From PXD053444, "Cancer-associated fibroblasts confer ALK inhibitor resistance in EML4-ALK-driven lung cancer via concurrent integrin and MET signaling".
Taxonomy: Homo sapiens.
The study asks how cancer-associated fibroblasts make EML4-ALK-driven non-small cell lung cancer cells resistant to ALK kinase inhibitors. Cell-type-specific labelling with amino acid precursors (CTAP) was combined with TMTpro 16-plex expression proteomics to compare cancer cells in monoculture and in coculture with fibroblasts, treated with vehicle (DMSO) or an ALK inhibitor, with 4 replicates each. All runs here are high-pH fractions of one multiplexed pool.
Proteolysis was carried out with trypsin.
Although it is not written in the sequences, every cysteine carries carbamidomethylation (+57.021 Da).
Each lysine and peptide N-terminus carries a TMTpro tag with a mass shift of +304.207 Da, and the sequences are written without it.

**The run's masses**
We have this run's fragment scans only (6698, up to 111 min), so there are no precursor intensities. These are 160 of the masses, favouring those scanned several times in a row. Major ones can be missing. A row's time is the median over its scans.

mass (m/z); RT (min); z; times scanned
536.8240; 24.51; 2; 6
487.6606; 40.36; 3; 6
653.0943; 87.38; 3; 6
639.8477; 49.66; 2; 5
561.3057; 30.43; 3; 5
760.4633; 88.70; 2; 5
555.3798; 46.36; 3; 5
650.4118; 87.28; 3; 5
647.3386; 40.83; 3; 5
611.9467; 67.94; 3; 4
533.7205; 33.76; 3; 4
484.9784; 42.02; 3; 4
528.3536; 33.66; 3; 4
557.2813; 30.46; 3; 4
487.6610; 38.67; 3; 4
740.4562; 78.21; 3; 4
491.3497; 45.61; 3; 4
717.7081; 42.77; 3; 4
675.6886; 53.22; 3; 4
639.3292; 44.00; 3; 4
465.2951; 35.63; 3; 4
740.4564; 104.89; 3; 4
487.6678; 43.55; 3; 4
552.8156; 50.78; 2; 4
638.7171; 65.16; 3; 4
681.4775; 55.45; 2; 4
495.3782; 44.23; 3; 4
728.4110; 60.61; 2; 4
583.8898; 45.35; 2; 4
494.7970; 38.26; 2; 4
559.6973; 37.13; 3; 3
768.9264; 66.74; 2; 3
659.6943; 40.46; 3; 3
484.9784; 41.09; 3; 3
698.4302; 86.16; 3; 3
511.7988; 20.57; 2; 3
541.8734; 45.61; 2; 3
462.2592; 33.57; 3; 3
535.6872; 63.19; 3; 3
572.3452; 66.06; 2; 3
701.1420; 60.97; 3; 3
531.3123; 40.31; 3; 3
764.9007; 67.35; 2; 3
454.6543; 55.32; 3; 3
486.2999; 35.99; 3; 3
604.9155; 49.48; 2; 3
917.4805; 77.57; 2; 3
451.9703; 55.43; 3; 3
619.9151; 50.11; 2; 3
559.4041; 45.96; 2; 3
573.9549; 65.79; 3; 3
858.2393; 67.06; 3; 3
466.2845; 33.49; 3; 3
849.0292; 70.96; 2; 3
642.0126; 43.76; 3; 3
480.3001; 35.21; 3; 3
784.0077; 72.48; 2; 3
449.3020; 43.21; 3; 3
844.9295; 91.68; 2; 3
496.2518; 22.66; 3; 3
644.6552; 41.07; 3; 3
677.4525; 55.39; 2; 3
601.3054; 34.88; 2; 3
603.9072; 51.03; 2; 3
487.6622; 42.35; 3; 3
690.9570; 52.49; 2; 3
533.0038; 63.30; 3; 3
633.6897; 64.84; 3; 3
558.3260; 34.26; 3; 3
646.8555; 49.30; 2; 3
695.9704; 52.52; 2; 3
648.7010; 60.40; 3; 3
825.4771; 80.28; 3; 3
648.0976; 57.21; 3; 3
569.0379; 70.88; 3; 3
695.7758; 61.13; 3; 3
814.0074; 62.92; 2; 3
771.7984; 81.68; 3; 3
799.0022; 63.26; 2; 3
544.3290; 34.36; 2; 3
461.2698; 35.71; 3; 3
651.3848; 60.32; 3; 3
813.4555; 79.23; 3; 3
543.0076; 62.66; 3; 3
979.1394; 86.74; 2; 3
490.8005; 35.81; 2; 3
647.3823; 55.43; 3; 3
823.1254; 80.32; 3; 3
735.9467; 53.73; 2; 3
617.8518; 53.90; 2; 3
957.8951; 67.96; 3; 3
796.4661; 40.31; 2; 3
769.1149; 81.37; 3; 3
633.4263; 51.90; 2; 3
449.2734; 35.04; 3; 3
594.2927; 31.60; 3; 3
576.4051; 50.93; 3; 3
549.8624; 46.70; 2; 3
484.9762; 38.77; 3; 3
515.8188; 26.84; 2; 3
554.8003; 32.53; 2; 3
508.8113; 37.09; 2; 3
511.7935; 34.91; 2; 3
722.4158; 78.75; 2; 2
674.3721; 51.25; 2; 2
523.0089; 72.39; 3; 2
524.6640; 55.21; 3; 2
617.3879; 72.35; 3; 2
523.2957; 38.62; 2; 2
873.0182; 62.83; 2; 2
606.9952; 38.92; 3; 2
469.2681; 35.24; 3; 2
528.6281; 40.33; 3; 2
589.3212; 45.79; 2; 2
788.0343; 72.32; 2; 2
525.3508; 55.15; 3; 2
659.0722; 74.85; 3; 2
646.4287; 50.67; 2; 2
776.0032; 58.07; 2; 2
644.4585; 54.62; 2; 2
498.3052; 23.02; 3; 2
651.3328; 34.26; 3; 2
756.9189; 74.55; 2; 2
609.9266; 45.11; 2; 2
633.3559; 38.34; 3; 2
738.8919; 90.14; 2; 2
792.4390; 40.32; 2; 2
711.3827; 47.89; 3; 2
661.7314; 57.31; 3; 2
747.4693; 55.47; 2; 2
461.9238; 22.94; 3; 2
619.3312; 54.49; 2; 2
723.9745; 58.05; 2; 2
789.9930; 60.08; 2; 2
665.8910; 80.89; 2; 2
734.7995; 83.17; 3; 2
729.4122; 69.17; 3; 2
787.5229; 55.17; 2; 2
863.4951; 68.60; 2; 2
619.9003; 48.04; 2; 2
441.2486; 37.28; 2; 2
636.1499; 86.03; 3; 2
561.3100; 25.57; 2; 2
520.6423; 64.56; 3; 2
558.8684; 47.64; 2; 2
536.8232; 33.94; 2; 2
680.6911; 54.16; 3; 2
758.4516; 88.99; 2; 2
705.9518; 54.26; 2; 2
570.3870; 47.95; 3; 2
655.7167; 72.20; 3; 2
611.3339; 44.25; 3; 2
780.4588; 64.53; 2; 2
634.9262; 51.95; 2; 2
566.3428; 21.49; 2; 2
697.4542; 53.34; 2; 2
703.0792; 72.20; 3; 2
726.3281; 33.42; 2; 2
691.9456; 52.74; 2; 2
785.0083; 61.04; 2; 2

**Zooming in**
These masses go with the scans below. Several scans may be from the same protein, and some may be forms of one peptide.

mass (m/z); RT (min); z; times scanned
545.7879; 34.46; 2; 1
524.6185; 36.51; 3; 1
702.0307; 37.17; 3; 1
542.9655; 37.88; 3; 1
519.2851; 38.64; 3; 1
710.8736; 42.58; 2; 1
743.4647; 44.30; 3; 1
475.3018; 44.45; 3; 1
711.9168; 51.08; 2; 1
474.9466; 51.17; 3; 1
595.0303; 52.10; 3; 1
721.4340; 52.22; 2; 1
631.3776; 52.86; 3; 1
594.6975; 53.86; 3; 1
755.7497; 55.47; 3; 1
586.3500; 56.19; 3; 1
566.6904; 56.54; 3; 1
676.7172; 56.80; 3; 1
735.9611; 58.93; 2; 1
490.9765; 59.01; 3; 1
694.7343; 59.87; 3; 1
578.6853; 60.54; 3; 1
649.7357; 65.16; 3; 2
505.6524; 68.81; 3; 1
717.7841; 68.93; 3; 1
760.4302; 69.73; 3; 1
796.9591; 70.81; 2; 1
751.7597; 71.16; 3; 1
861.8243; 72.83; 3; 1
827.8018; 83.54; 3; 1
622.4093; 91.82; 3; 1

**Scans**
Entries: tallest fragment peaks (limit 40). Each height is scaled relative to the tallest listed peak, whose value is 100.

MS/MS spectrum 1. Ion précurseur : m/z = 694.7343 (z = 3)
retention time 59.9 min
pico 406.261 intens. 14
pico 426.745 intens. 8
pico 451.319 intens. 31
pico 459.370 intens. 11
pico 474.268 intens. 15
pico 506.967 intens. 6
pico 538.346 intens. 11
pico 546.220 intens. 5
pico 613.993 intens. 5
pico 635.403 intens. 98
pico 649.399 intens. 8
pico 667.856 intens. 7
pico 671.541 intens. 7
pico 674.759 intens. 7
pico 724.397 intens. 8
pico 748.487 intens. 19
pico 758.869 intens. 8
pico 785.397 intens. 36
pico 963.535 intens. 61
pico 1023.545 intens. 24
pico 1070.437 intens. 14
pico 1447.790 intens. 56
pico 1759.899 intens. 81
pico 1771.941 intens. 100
Candidates:
- TYTDRVFFLPSK (0.99)
Peak labels:
mz,ion
406.26,b1
451.32,y1
538.35,y2
635.40,y3
649.40,y8^2
667.86,b8^2
724.40,b9^2
748.49,y4
785.40,b4
1023.55,b6-NH3
1447.79,b9

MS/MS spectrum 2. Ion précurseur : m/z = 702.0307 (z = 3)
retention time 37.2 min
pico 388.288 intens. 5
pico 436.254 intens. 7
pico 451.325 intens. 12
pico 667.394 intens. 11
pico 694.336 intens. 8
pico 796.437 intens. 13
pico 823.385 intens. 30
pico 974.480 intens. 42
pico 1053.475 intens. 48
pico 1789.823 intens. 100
Candidates:
- MEEETEVRESEK (0.99)
Peak labels:
mz,ion
436.25,b1
451.33,y1
667.39,y3
694.34,b3
796.44,y4
823.39,b4
1053.48,b6

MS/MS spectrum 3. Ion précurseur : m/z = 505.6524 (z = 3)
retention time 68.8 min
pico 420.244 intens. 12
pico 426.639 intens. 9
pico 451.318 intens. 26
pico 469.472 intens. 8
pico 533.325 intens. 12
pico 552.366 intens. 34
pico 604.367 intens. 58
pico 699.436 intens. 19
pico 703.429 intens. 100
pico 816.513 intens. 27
Candidates:
- DIAVLFTK (0.99)
Peak labels:
mz,ion
420.24,b1
451.32,y1
533.33,b2
552.37,y2
604.37,b3
699.44,y3
703.43,b4
816.51,b5

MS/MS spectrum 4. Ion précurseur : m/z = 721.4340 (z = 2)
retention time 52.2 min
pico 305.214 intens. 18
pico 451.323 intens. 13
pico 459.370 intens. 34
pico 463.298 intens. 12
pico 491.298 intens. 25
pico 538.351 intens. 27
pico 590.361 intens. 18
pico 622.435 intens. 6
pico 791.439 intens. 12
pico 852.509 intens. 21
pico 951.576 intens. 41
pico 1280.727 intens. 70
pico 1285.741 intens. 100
Candidates:
- WVSNISK (0.99)
Peak labels:
mz,ion
305.21,whole tag
451.32,y1
463.30,a1
491.30,b1
538.35,y2
590.36,b2
791.44,b4
852.51,y5
951.58,y6

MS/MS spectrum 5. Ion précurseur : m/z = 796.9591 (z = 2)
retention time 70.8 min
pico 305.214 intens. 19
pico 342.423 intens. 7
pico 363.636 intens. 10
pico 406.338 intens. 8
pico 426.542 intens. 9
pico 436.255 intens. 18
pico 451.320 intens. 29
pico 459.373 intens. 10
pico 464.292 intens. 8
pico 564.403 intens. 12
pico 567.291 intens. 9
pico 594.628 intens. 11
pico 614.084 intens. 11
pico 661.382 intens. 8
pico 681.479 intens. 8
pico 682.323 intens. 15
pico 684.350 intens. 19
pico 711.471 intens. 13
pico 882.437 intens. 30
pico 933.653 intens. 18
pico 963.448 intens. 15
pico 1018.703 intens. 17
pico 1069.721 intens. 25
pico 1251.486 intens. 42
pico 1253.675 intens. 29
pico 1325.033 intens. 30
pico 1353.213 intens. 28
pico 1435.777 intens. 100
Candidates:
- MMDSLFLK (0.99)
Peak labels:
mz,ion
305.21,whole tag
436.26,b1
451.32,y1
564.40,y2
567.29,b2
682.32,b3
711.47,y3
882.44,b5

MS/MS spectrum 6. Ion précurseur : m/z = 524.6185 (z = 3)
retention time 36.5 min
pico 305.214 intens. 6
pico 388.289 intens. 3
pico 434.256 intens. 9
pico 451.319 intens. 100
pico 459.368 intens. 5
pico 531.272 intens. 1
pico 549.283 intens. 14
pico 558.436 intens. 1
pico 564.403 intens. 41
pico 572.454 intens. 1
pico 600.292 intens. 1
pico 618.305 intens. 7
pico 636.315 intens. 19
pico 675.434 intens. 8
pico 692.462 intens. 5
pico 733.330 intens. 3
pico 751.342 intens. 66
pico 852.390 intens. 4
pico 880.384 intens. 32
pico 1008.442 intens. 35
Candidates:
- EDSDEQIK (0.99)
Peak labels:
mz,ion
305.21,whole tag
434.26,b1
451.32,y1
531.27,b2-H2O
549.28,b2
564.40,y2
618.31,b3-H2O
636.32,b3
675.43,y3-NH3
692.46,y3
733.33,b4-H2O
751.34,b4
852.39,a5
880.38,b5
1008.44,b6

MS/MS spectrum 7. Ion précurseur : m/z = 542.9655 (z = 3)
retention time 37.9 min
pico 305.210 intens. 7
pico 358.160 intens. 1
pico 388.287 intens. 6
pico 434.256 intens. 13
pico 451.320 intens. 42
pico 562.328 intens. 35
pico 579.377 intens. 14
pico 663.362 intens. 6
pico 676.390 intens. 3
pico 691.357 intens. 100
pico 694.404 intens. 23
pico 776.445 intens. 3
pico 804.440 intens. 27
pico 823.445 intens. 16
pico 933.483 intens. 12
Candidates:
- EQEIEDQK (0.99)
Peak labels:
mz,ion
358.16,int. IED
434.26,b1
451.32,y1
579.38,y2
663.36,a3
676.39,y3-H2O
691.36,b3
694.40,y3
776.45,a4
804.44,b4
823.45,y4
933.48,b5

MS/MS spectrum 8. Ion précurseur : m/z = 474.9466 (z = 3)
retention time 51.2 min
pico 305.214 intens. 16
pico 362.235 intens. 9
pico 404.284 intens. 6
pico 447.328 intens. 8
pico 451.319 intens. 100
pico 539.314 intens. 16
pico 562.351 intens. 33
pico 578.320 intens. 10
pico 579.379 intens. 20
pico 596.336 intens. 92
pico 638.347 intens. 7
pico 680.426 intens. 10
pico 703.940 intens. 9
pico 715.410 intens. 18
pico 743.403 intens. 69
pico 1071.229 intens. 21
Candidates:
- FSGFTQK (0.99)
Peak labels:
mz,ion
305.21,whole tag
451.32,y1
539.31,b2
562.35,y2-NH3
578.32,b3-H2O
579.38,y2
596.34,b3
680.43,y3
715.41,a4
743.40,b4

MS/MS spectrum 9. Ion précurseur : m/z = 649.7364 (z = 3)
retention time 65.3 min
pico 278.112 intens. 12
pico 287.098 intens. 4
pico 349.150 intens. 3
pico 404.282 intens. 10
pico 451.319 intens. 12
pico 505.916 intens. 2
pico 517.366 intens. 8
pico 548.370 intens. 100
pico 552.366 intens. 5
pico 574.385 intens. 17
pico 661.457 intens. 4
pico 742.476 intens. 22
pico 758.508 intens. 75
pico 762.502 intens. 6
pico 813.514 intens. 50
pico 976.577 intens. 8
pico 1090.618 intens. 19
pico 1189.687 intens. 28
Candidates:
- VLGPAAYNVPLPK (0.99)
Peak labels:
mz,ion
278.11,int. YN
349.15,int. AYN
404.28,b1
451.32,y1
517.37,b2
548.37,y2
574.39,b3
661.46,y3
742.48,b5
758.51,y4
813.51,b6
976.58,b7
1090.62,b8
1189.69,b9

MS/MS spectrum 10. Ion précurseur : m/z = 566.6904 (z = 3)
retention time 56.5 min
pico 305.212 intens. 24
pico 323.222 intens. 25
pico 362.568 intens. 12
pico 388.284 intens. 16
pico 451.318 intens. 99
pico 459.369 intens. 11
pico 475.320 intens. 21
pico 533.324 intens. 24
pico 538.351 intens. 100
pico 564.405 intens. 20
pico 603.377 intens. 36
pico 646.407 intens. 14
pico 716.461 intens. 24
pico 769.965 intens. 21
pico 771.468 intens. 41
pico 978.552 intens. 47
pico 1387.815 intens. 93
Candidates:
- GIQLFDRIK (0.99)
Peak labels:
mz,ion
305.21,whole tag
451.32,y1
475.32,b2
564.41,y2
603.38,b3
716.46,b4
978.55,b6

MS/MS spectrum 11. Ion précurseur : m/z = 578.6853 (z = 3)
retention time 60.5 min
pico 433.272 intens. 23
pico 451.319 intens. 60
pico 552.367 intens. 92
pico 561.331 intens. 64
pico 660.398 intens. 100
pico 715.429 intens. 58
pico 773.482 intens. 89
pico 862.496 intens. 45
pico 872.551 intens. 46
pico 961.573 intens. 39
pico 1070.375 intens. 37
Candidates:
- QQVLVFYTK (0.99)
Peak labels:
mz,ion
433.27,b1
451.32,y1
552.37,y2
561.33,b2
660.40,b3
715.43,y3
773.48,b4
862.50,y4
872.55,b5
961.57,y5

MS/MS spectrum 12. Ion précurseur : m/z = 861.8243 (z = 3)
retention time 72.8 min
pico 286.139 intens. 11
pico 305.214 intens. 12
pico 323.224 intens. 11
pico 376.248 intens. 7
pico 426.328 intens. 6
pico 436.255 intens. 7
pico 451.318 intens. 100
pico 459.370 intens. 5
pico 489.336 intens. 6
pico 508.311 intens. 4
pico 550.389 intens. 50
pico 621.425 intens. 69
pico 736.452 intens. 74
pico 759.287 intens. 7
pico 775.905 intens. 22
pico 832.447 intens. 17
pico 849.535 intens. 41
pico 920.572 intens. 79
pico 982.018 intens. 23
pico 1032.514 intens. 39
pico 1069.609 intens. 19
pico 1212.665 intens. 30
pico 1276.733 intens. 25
Candidates:
- AISRWSSLACNIALDAVK (0.99)
Peak labels:
mz,ion
286.14,int. DAV
305.21,whole tag
376.25,b1
451.32,y1
489.34,b2
550.39,y2
621.43,y3
736.45,y4
775.91,b11^2
832.45,b12^2
849.54,y5
920.57,y6
982.02,b15^2
1276.73,b9

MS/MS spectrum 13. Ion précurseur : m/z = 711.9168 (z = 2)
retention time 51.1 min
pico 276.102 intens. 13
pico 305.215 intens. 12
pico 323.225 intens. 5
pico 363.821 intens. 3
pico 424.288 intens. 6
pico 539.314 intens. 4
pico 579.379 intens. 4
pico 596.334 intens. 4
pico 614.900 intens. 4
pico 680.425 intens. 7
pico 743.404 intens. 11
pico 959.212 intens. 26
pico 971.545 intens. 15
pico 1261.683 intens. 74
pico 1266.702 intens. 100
The same neutral mass as scan 8, at another charge and at about the same time. Recurring here: that scan's b2, b3, b4, y2 and y3.
Candidates:
- FSGFTQK (0.99)
Peak labels:
mz,ion
305.22,whole tag
424.29,a1
539.31,b2
579.38,y2
596.33,b3
680.43,y3
743.40,b4
971.55,y6

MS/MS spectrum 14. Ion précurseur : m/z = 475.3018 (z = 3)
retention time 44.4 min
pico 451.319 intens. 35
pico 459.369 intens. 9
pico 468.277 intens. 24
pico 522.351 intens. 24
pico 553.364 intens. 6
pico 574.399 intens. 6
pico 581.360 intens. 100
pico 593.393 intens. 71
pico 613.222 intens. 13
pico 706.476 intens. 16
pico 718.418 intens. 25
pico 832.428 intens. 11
Candidates:
- YLHLAAK (0.99)
Peak labels:
mz,ion
451.32,y1
468.28,b1
522.35,y2
553.36,a2
581.36,b2
593.39,y3
706.48,y4
718.42,b3

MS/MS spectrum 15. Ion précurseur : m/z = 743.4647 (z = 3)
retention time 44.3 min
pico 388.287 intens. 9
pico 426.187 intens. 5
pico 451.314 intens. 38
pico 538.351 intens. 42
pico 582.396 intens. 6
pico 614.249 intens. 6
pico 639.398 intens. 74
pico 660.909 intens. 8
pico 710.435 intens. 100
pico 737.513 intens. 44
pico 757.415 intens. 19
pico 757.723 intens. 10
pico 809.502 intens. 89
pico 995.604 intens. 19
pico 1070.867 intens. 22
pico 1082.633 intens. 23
Candidates:
- KPALQSSVVATSK (0.99)
Peak labels:
mz,ion
451.31,y1
538.35,y2
639.40,y3
660.91,b7^2
710.44,y4
737.51,b1
809.50,y5
995.60,y7
1082.63,y8

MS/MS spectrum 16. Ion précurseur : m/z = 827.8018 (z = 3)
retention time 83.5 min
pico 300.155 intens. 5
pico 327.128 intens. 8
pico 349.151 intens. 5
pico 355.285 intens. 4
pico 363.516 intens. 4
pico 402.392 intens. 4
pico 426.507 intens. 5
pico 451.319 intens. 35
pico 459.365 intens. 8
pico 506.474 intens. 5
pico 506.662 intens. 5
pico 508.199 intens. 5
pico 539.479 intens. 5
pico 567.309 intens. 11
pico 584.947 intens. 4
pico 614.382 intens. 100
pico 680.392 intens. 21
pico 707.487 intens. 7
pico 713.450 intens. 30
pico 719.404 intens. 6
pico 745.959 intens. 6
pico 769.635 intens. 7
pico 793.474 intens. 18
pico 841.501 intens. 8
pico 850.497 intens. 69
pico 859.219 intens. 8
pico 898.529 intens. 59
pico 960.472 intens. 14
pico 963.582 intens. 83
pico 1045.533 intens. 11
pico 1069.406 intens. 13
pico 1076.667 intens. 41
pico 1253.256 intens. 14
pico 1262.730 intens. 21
Candidates:
- FDIIGIIGEGTYGQVYK (0.99)
Peak labels:
mz,ion
300.16,int. IGE
349.15,int. YGQ
451.32,y1
567.31,b2
614.38,y2
680.39,b3
713.45,y3
793.47,b4
841.50,y4
850.50,b5
898.53,y5
963.58,b6
1076.67,b7
1262.73,b9

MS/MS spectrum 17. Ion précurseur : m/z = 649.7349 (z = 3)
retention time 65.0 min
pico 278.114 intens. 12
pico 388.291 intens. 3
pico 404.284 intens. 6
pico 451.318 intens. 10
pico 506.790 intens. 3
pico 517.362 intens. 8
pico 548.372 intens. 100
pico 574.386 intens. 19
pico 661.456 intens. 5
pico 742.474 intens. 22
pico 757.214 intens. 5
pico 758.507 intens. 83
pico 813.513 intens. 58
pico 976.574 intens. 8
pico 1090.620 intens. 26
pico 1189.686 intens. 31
Same precursor as scan 9 and at about the same time. The peaks in common include scan 9's b6, b7, b8, b9, y1, y2, y3 and y4.
Candidates:
- VLGPAAYNVPLPK (0.99)
Peak labels:
mz,ion
278.11,int. YN
404.28,b1
451.32,y1
517.36,b2
548.37,y2
574.39,b3
661.46,y3
742.47,b5
758.51,y4
813.51,b6
976.57,b7
1090.62,b8
1189.69,b9

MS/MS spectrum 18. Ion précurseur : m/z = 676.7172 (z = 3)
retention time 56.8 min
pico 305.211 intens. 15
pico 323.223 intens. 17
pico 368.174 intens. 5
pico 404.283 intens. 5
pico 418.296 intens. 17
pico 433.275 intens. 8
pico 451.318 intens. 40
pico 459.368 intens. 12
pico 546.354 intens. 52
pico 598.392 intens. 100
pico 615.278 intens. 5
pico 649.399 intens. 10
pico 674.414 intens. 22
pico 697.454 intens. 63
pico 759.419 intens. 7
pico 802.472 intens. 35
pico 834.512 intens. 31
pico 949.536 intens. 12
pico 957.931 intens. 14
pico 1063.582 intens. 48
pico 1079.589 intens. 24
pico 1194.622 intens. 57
Candidates:
- LQQQFNMHVFK (0.99)
Peak labels:
mz,ion
305.21,whole tag
368.17,int. MHV
418.30,b1
451.32,y1
546.35,b2
674.41,b3
697.45,y3
802.47,b4
834.51,y4
949.54,b5
1063.58,b6
1079.59,y6
1194.62,b7

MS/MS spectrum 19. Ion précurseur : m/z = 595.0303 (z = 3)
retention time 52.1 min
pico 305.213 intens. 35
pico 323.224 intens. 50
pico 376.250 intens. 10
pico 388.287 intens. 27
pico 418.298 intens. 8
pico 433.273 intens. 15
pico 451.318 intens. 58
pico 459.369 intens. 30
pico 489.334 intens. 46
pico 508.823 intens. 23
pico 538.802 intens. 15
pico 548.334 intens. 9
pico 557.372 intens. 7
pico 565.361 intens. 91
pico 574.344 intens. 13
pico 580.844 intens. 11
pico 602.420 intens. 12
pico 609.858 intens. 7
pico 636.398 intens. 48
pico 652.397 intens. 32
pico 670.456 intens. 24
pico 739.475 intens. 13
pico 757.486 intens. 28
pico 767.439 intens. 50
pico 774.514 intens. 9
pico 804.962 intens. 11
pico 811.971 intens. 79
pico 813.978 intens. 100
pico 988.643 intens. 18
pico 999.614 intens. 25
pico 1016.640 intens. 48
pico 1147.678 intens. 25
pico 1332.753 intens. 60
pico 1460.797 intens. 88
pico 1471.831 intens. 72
Candidates:
- RLLSLEMANK (0.99)
Peak labels:
mz,ion
305.21,whole tag
451.32,y1
508.82,b6^2
548.33,y2-NH3
557.37,b2-NH3
565.36,y2
574.34,b7^2
609.86,b8^2
636.40,y3
670.46,b3-NH3
757.49,b4-NH3
767.44,y4
774.51,b4
988.64,a6
999.61,b6-NH3
1016.64,b6
1147.68,b7
1332.75,b9

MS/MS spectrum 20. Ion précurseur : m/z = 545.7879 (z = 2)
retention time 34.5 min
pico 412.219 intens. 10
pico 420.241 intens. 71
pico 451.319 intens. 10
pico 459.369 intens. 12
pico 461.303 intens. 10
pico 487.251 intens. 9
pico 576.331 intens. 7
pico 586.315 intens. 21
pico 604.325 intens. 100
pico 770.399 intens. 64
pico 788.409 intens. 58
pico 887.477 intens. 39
Candidates:
- DPSPSVQG (0.98)
Peak labels:
mz,ion
412.22,int. PSVQ
420.24,b1
487.25,y5
576.33,a3
586.32,b3-H2O
604.33,b3
770.40,b5-H2O
788.41,b5
887.48,b6

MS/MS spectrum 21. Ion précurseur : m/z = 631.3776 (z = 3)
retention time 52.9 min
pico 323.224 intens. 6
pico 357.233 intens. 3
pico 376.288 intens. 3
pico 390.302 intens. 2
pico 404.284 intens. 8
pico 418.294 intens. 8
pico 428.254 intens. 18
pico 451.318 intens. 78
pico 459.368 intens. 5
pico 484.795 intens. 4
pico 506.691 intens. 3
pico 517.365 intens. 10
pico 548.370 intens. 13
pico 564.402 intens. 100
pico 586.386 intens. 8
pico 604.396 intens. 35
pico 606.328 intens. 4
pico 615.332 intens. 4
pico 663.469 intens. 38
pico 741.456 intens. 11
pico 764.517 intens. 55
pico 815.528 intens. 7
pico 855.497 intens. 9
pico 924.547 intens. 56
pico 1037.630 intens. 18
Candidates:
- VLSHNLCTVLK (0.90)
Peak labels:
mz,ion
376.29,a1
404.28,b1
428.25,b5^2
451.32,y1
484.80,b6^2
517.37,b2
564.40,y2
586.39,b3-H2O
604.40,b3
606.33,b8-H2O^2
615.33,b8^2
663.47,y3
741.46,b4
764.52,y4
855.50,b5
924.55,y5
1037.63,y6

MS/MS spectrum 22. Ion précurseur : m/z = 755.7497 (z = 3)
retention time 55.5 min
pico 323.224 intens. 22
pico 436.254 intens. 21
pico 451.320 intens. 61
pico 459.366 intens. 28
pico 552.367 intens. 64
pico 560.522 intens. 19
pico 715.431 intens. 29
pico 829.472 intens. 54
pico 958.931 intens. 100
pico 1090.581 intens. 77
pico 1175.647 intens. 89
Candidates:
- MLRLGNADNFNYTK (0.90)
Peak labels:
mz,ion
436.25,b1
451.32,y1
552.37,y2
715.43,y3
829.47,y4
1090.58,y6
1175.65,b8

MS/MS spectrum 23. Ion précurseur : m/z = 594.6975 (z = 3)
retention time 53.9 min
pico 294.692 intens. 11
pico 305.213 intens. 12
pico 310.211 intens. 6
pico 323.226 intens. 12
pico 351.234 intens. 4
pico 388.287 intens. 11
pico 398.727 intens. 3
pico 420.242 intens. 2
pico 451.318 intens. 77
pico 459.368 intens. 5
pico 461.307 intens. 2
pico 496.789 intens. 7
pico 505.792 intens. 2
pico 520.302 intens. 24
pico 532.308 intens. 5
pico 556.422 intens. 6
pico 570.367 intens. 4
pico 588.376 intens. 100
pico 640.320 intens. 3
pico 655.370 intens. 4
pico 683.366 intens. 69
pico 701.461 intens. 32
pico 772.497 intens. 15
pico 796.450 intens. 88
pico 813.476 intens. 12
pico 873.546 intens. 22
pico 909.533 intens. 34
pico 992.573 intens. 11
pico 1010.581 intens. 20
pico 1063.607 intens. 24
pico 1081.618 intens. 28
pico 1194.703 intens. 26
Candidates:
- SQYLLTAIHK (0.99)
Peak labels:
mz,ion
294.69,y2^2
305.21,whole tag
351.23,y3^2
451.32,y1
520.30,b2
570.37,y2-H2O
588.38,y2
655.37,a3
683.37,b3
701.46,y3
772.50,y4
796.45,b4
873.55,y5
909.53,b5
992.57,b6-H2O
1010.58,b6
1063.61,b7-H2O
1081.62,b7
1194.70,b8

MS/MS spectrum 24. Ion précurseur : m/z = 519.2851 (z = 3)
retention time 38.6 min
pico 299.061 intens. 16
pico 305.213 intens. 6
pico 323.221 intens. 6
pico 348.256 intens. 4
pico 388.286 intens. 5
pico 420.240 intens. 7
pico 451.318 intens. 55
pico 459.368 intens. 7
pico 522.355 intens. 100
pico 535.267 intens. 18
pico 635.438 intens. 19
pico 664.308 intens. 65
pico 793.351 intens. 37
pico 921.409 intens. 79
Candidates:
- DDEEQIAK (0.99)
Peak labels:
mz,ion
305.21,whole tag
420.24,b1
451.32,y1
522.36,y2
535.27,b2
635.44,y3
664.31,b3
793.35,b4
921.41,b5

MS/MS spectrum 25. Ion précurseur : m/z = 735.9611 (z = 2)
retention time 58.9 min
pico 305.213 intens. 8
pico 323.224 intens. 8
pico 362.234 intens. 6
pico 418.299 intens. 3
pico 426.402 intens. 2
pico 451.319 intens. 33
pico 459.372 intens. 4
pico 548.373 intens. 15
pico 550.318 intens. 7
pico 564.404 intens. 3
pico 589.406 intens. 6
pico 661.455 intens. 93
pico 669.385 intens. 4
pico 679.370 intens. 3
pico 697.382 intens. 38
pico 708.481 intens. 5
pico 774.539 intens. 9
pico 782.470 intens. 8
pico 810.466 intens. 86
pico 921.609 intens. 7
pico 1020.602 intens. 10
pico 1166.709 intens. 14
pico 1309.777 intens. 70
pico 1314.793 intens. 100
Candidates:
- GSTFLPLK (0.99)
Peak labels:
mz,ion
305.21,whole tag
362.23,b1
451.32,y1
550.32,b3
564.40,y2
661.46,y3
669.39,a4
679.37,b4-H2O
697.38,b4
774.54,y4
782.47,a5
810.47,b5
921.61,y5
1020.60,b7

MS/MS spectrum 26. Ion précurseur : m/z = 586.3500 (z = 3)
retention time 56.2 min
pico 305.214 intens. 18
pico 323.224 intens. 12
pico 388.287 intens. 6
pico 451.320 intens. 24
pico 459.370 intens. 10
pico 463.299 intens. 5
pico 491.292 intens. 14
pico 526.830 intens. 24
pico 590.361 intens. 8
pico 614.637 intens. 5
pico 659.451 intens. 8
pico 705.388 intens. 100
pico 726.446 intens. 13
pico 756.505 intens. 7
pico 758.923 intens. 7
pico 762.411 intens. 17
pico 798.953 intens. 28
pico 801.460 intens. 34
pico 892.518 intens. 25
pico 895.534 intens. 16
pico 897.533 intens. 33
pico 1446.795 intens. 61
Candidates:
- WVDGIRQFK (0.95)
Peak labels:
mz,ion
305.21,whole tag
451.32,y1
463.30,a1
491.29,b1
526.83,y6^2
590.36,b2
705.39,b3
726.45,y3
762.41,b4

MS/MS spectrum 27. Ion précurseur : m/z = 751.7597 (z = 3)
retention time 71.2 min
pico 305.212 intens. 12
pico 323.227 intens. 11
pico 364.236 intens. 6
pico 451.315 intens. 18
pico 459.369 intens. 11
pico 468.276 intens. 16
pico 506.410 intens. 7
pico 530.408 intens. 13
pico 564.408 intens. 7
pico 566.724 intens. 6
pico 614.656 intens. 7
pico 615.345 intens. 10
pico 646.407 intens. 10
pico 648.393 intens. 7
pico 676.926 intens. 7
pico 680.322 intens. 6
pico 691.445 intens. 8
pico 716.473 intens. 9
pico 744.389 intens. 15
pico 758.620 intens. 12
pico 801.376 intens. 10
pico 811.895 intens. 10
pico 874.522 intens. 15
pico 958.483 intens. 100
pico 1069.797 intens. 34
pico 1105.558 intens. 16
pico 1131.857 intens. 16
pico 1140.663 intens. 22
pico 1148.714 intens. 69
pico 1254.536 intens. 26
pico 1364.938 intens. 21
Candidates:
- YFEVDFPMIVTRK (0.99)
Peak labels:
mz,ion
305.21,whole tag
451.32,y1
468.28,b1
615.35,b2
648.39,y8^2
691.45,y3-NH3
744.39,b3
958.48,b5
1105.56,b6
1148.71,y7

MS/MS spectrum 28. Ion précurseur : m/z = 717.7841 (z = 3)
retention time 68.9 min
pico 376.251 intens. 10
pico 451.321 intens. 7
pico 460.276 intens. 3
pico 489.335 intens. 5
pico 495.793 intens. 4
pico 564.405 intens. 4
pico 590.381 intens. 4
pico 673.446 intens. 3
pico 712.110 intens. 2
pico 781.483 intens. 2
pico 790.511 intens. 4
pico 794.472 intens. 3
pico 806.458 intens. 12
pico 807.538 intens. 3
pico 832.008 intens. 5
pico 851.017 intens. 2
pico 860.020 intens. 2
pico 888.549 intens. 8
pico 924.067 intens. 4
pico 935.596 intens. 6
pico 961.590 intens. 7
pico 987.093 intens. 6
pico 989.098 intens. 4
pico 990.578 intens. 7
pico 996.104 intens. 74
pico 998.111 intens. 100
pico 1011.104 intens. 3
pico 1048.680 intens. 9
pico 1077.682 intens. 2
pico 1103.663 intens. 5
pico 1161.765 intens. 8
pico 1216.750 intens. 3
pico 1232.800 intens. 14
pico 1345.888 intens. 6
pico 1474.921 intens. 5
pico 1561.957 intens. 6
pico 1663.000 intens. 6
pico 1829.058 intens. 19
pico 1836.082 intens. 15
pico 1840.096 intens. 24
Candidates:
- ALTSEIALLQSRLK (0.99)
Peak labels:
mz,ion
376.25,b1
451.32,y1
489.34,b2
564.41,y2
590.38,b3
673.45,y9^2
712.11,p-NH3^3
781.48,y11^2
790.51,y4-NH3
794.47,b12^2
806.46,b5
807.54,y4
832.01,y12^2
851.02,b13^2
888.55,y13^2
935.60,y5
990.58,b7
1048.68,y6
1103.66,b8
1161.77,y7
1216.75,b9
1232.80,y8
1345.89,y9
1474.92,y10
1561.96,y11
1663.00,y12

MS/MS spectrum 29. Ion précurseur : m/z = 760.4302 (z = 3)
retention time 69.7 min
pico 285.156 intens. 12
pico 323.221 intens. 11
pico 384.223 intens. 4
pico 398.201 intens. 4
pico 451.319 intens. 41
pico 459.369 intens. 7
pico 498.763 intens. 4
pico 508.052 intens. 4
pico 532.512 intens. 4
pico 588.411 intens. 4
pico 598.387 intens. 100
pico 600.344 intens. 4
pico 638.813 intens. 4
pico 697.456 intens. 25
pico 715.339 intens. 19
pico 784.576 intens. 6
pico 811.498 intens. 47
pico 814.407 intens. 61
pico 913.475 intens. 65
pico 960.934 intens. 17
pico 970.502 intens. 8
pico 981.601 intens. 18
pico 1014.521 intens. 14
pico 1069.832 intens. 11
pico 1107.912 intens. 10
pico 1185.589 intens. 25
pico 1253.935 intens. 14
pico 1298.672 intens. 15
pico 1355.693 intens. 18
Candidates:
- CSYVVTNGLGINVFK (0.99)
Peak labels:
mz,ion
285.16,int. NGL
384.22,int. GINV
451.32,y1
598.39,y2
697.46,y3
715.34,b3
811.50,y4
814.41,b4
913.48,b5
981.60,y6
1014.52,b6
1185.59,b8
1298.67,b9
1355.69,b10

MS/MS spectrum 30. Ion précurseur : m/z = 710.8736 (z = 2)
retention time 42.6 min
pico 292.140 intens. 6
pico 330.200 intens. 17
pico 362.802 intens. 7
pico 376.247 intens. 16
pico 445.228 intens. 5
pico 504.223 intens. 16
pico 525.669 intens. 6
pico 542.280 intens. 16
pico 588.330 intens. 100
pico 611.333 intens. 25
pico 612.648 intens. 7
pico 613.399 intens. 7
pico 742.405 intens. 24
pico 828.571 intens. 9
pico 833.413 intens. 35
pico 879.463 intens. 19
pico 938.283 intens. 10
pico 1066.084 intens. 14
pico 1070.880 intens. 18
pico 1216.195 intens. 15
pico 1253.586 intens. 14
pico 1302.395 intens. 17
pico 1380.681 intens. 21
Candidates:
- APDPGHPDPLT (0.99)
Peak labels:
mz,ion
292.14,int. PGH
330.20,y3
376.25,b1
445.23,y4
542.28,y5
588.33,b3
742.41,b5
833.41,y8
879.46,b6

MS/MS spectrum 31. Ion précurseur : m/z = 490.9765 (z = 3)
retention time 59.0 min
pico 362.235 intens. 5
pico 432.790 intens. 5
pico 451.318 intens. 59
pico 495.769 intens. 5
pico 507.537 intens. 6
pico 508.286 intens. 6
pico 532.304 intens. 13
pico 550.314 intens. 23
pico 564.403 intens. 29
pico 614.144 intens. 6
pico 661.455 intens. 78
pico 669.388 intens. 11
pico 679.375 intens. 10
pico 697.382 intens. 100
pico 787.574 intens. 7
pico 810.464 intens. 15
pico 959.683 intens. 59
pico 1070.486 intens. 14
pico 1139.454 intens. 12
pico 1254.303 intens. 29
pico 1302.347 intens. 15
The same neutral mass as scan 25, at another charge and at about the same time. Shared peaks include scan 25's b1, b3, b4, b5, y1, y2 and y3.
Candidates:
- GSTFLPLK (0.99)
Peak labels:
mz,ion
362.24,b1
451.32,y1
532.30,b3-H2O
550.31,b3
564.40,y2
661.46,y3
669.39,a4
679.38,b4-H2O
697.38,b4
810.46,b5

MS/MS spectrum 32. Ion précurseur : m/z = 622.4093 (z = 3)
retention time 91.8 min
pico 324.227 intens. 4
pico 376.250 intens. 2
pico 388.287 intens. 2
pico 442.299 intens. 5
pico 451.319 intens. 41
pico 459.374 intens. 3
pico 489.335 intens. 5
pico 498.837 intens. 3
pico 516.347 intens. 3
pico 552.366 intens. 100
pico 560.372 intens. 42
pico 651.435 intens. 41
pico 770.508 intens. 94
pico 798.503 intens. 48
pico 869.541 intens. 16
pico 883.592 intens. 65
Candidates:
- ALAPLLLAFVTK (0.99)
Peak labels:
mz,ion
324.23,int. PLL
376.25,b1
451.32,y1
489.34,b2
552.37,y2
560.37,b3
651.44,y3
770.51,b5
798.50,y4
869.54,y5
883.59,b6

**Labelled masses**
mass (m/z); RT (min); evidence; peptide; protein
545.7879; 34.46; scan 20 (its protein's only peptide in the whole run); DPSPSVQG; CLUH (rests on one peptide)
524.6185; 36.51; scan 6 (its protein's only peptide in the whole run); EDSDEQIK; UACA (rests on one peptide)
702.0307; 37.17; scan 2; MEEETEVRESEK; PNN
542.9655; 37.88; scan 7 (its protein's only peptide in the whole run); EQEIEDQK; SPTLC1 (rests on one peptide)
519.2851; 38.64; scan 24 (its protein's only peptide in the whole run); DDEEQIAK; ESF1 (rests on one peptide)
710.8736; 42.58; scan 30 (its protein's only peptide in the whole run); APDPGHPDPLT; FCHSD1 (rests on one peptide)
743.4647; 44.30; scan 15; KPALQSSVVATSK; PNN
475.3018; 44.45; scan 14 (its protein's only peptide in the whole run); YLHLAAK; DHX29 (rests on one peptide)
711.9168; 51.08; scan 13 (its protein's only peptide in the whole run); FSGFTQK; COX7A2L (rests on one peptide)
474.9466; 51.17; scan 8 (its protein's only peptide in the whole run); FSGFTQK; COX7A2L (rests on one peptide)
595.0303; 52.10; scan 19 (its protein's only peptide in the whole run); RLLSLEMANK; MRPS15 (rests on one peptide)
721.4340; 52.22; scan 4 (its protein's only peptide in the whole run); WVSNISK; DST (rests on one peptide)
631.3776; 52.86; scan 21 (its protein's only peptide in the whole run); VLSHNLCTVLK; SWAP70 (rests on one peptide)
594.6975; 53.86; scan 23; SQYLLTAIHK; SFRP1
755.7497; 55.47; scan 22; MLRLGNADNFNYTK; MYO5A
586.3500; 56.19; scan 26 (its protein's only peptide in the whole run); WVDGIRQFK; BPHL (rests on one peptide)
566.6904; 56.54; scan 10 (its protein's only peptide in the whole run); GIQLFDRIK; SLC4A7 (rests on one peptide)
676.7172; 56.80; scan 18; LQQQFNMHVFK; MYO5A (or a close relative)
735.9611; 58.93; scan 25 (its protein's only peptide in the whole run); GSTFLPLK; PDGFRB (rests on one peptide)
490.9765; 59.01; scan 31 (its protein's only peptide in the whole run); GSTFLPLK; PDGFRB (rests on one peptide)
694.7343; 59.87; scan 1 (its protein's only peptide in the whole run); TYTDRVFFLPSK; PLXNB2 (rests on one peptide)
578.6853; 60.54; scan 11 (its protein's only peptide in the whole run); QQVLVFYTK; FHIP2A (rests on one peptide)
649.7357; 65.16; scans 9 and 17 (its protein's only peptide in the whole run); VLGPAAYNVPLPK; IMMT (rests on one peptide)
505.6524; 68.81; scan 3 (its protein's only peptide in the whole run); DIAVLFTK; SLFN5 (rests on one peptide)
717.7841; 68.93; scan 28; ALTSEIALLQSRLK; RPN1
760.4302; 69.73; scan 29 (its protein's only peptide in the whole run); CSYVVTNGLGINVFK; NAMPT (rests on one peptide)
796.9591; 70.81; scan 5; MMDSLFLK; MPHOSPH10
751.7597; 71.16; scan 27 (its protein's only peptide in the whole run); YFEVDFPMIVTRK; LCMT1 (rests on one peptide)
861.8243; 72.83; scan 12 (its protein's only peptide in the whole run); AISRWSSLACNIALDAVK; CCT3 (rests on one peptide)
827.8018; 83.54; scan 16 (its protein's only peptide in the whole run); FDIIGIIGEGTYGQVYK; CDK12 (or a close relative) (rests on one peptide)
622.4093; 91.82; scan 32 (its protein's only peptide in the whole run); ALAPLLLAFVTK; RANGAP1 (rests on one peptide)

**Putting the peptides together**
- Scans 2 and 15: 2 peptides of Pinin (PNN, Q9H307). These scans cover residues 109-121 and 366-377 of its 717 residues.
- Scans 18 and 22: 2 peptides of Unconventional myosin-Va (MYO5A, Q9Y4I1). These scans cover residues 276-289 and 461-471 of its 1855 residues. 1 of the peptides could also come from a close relative.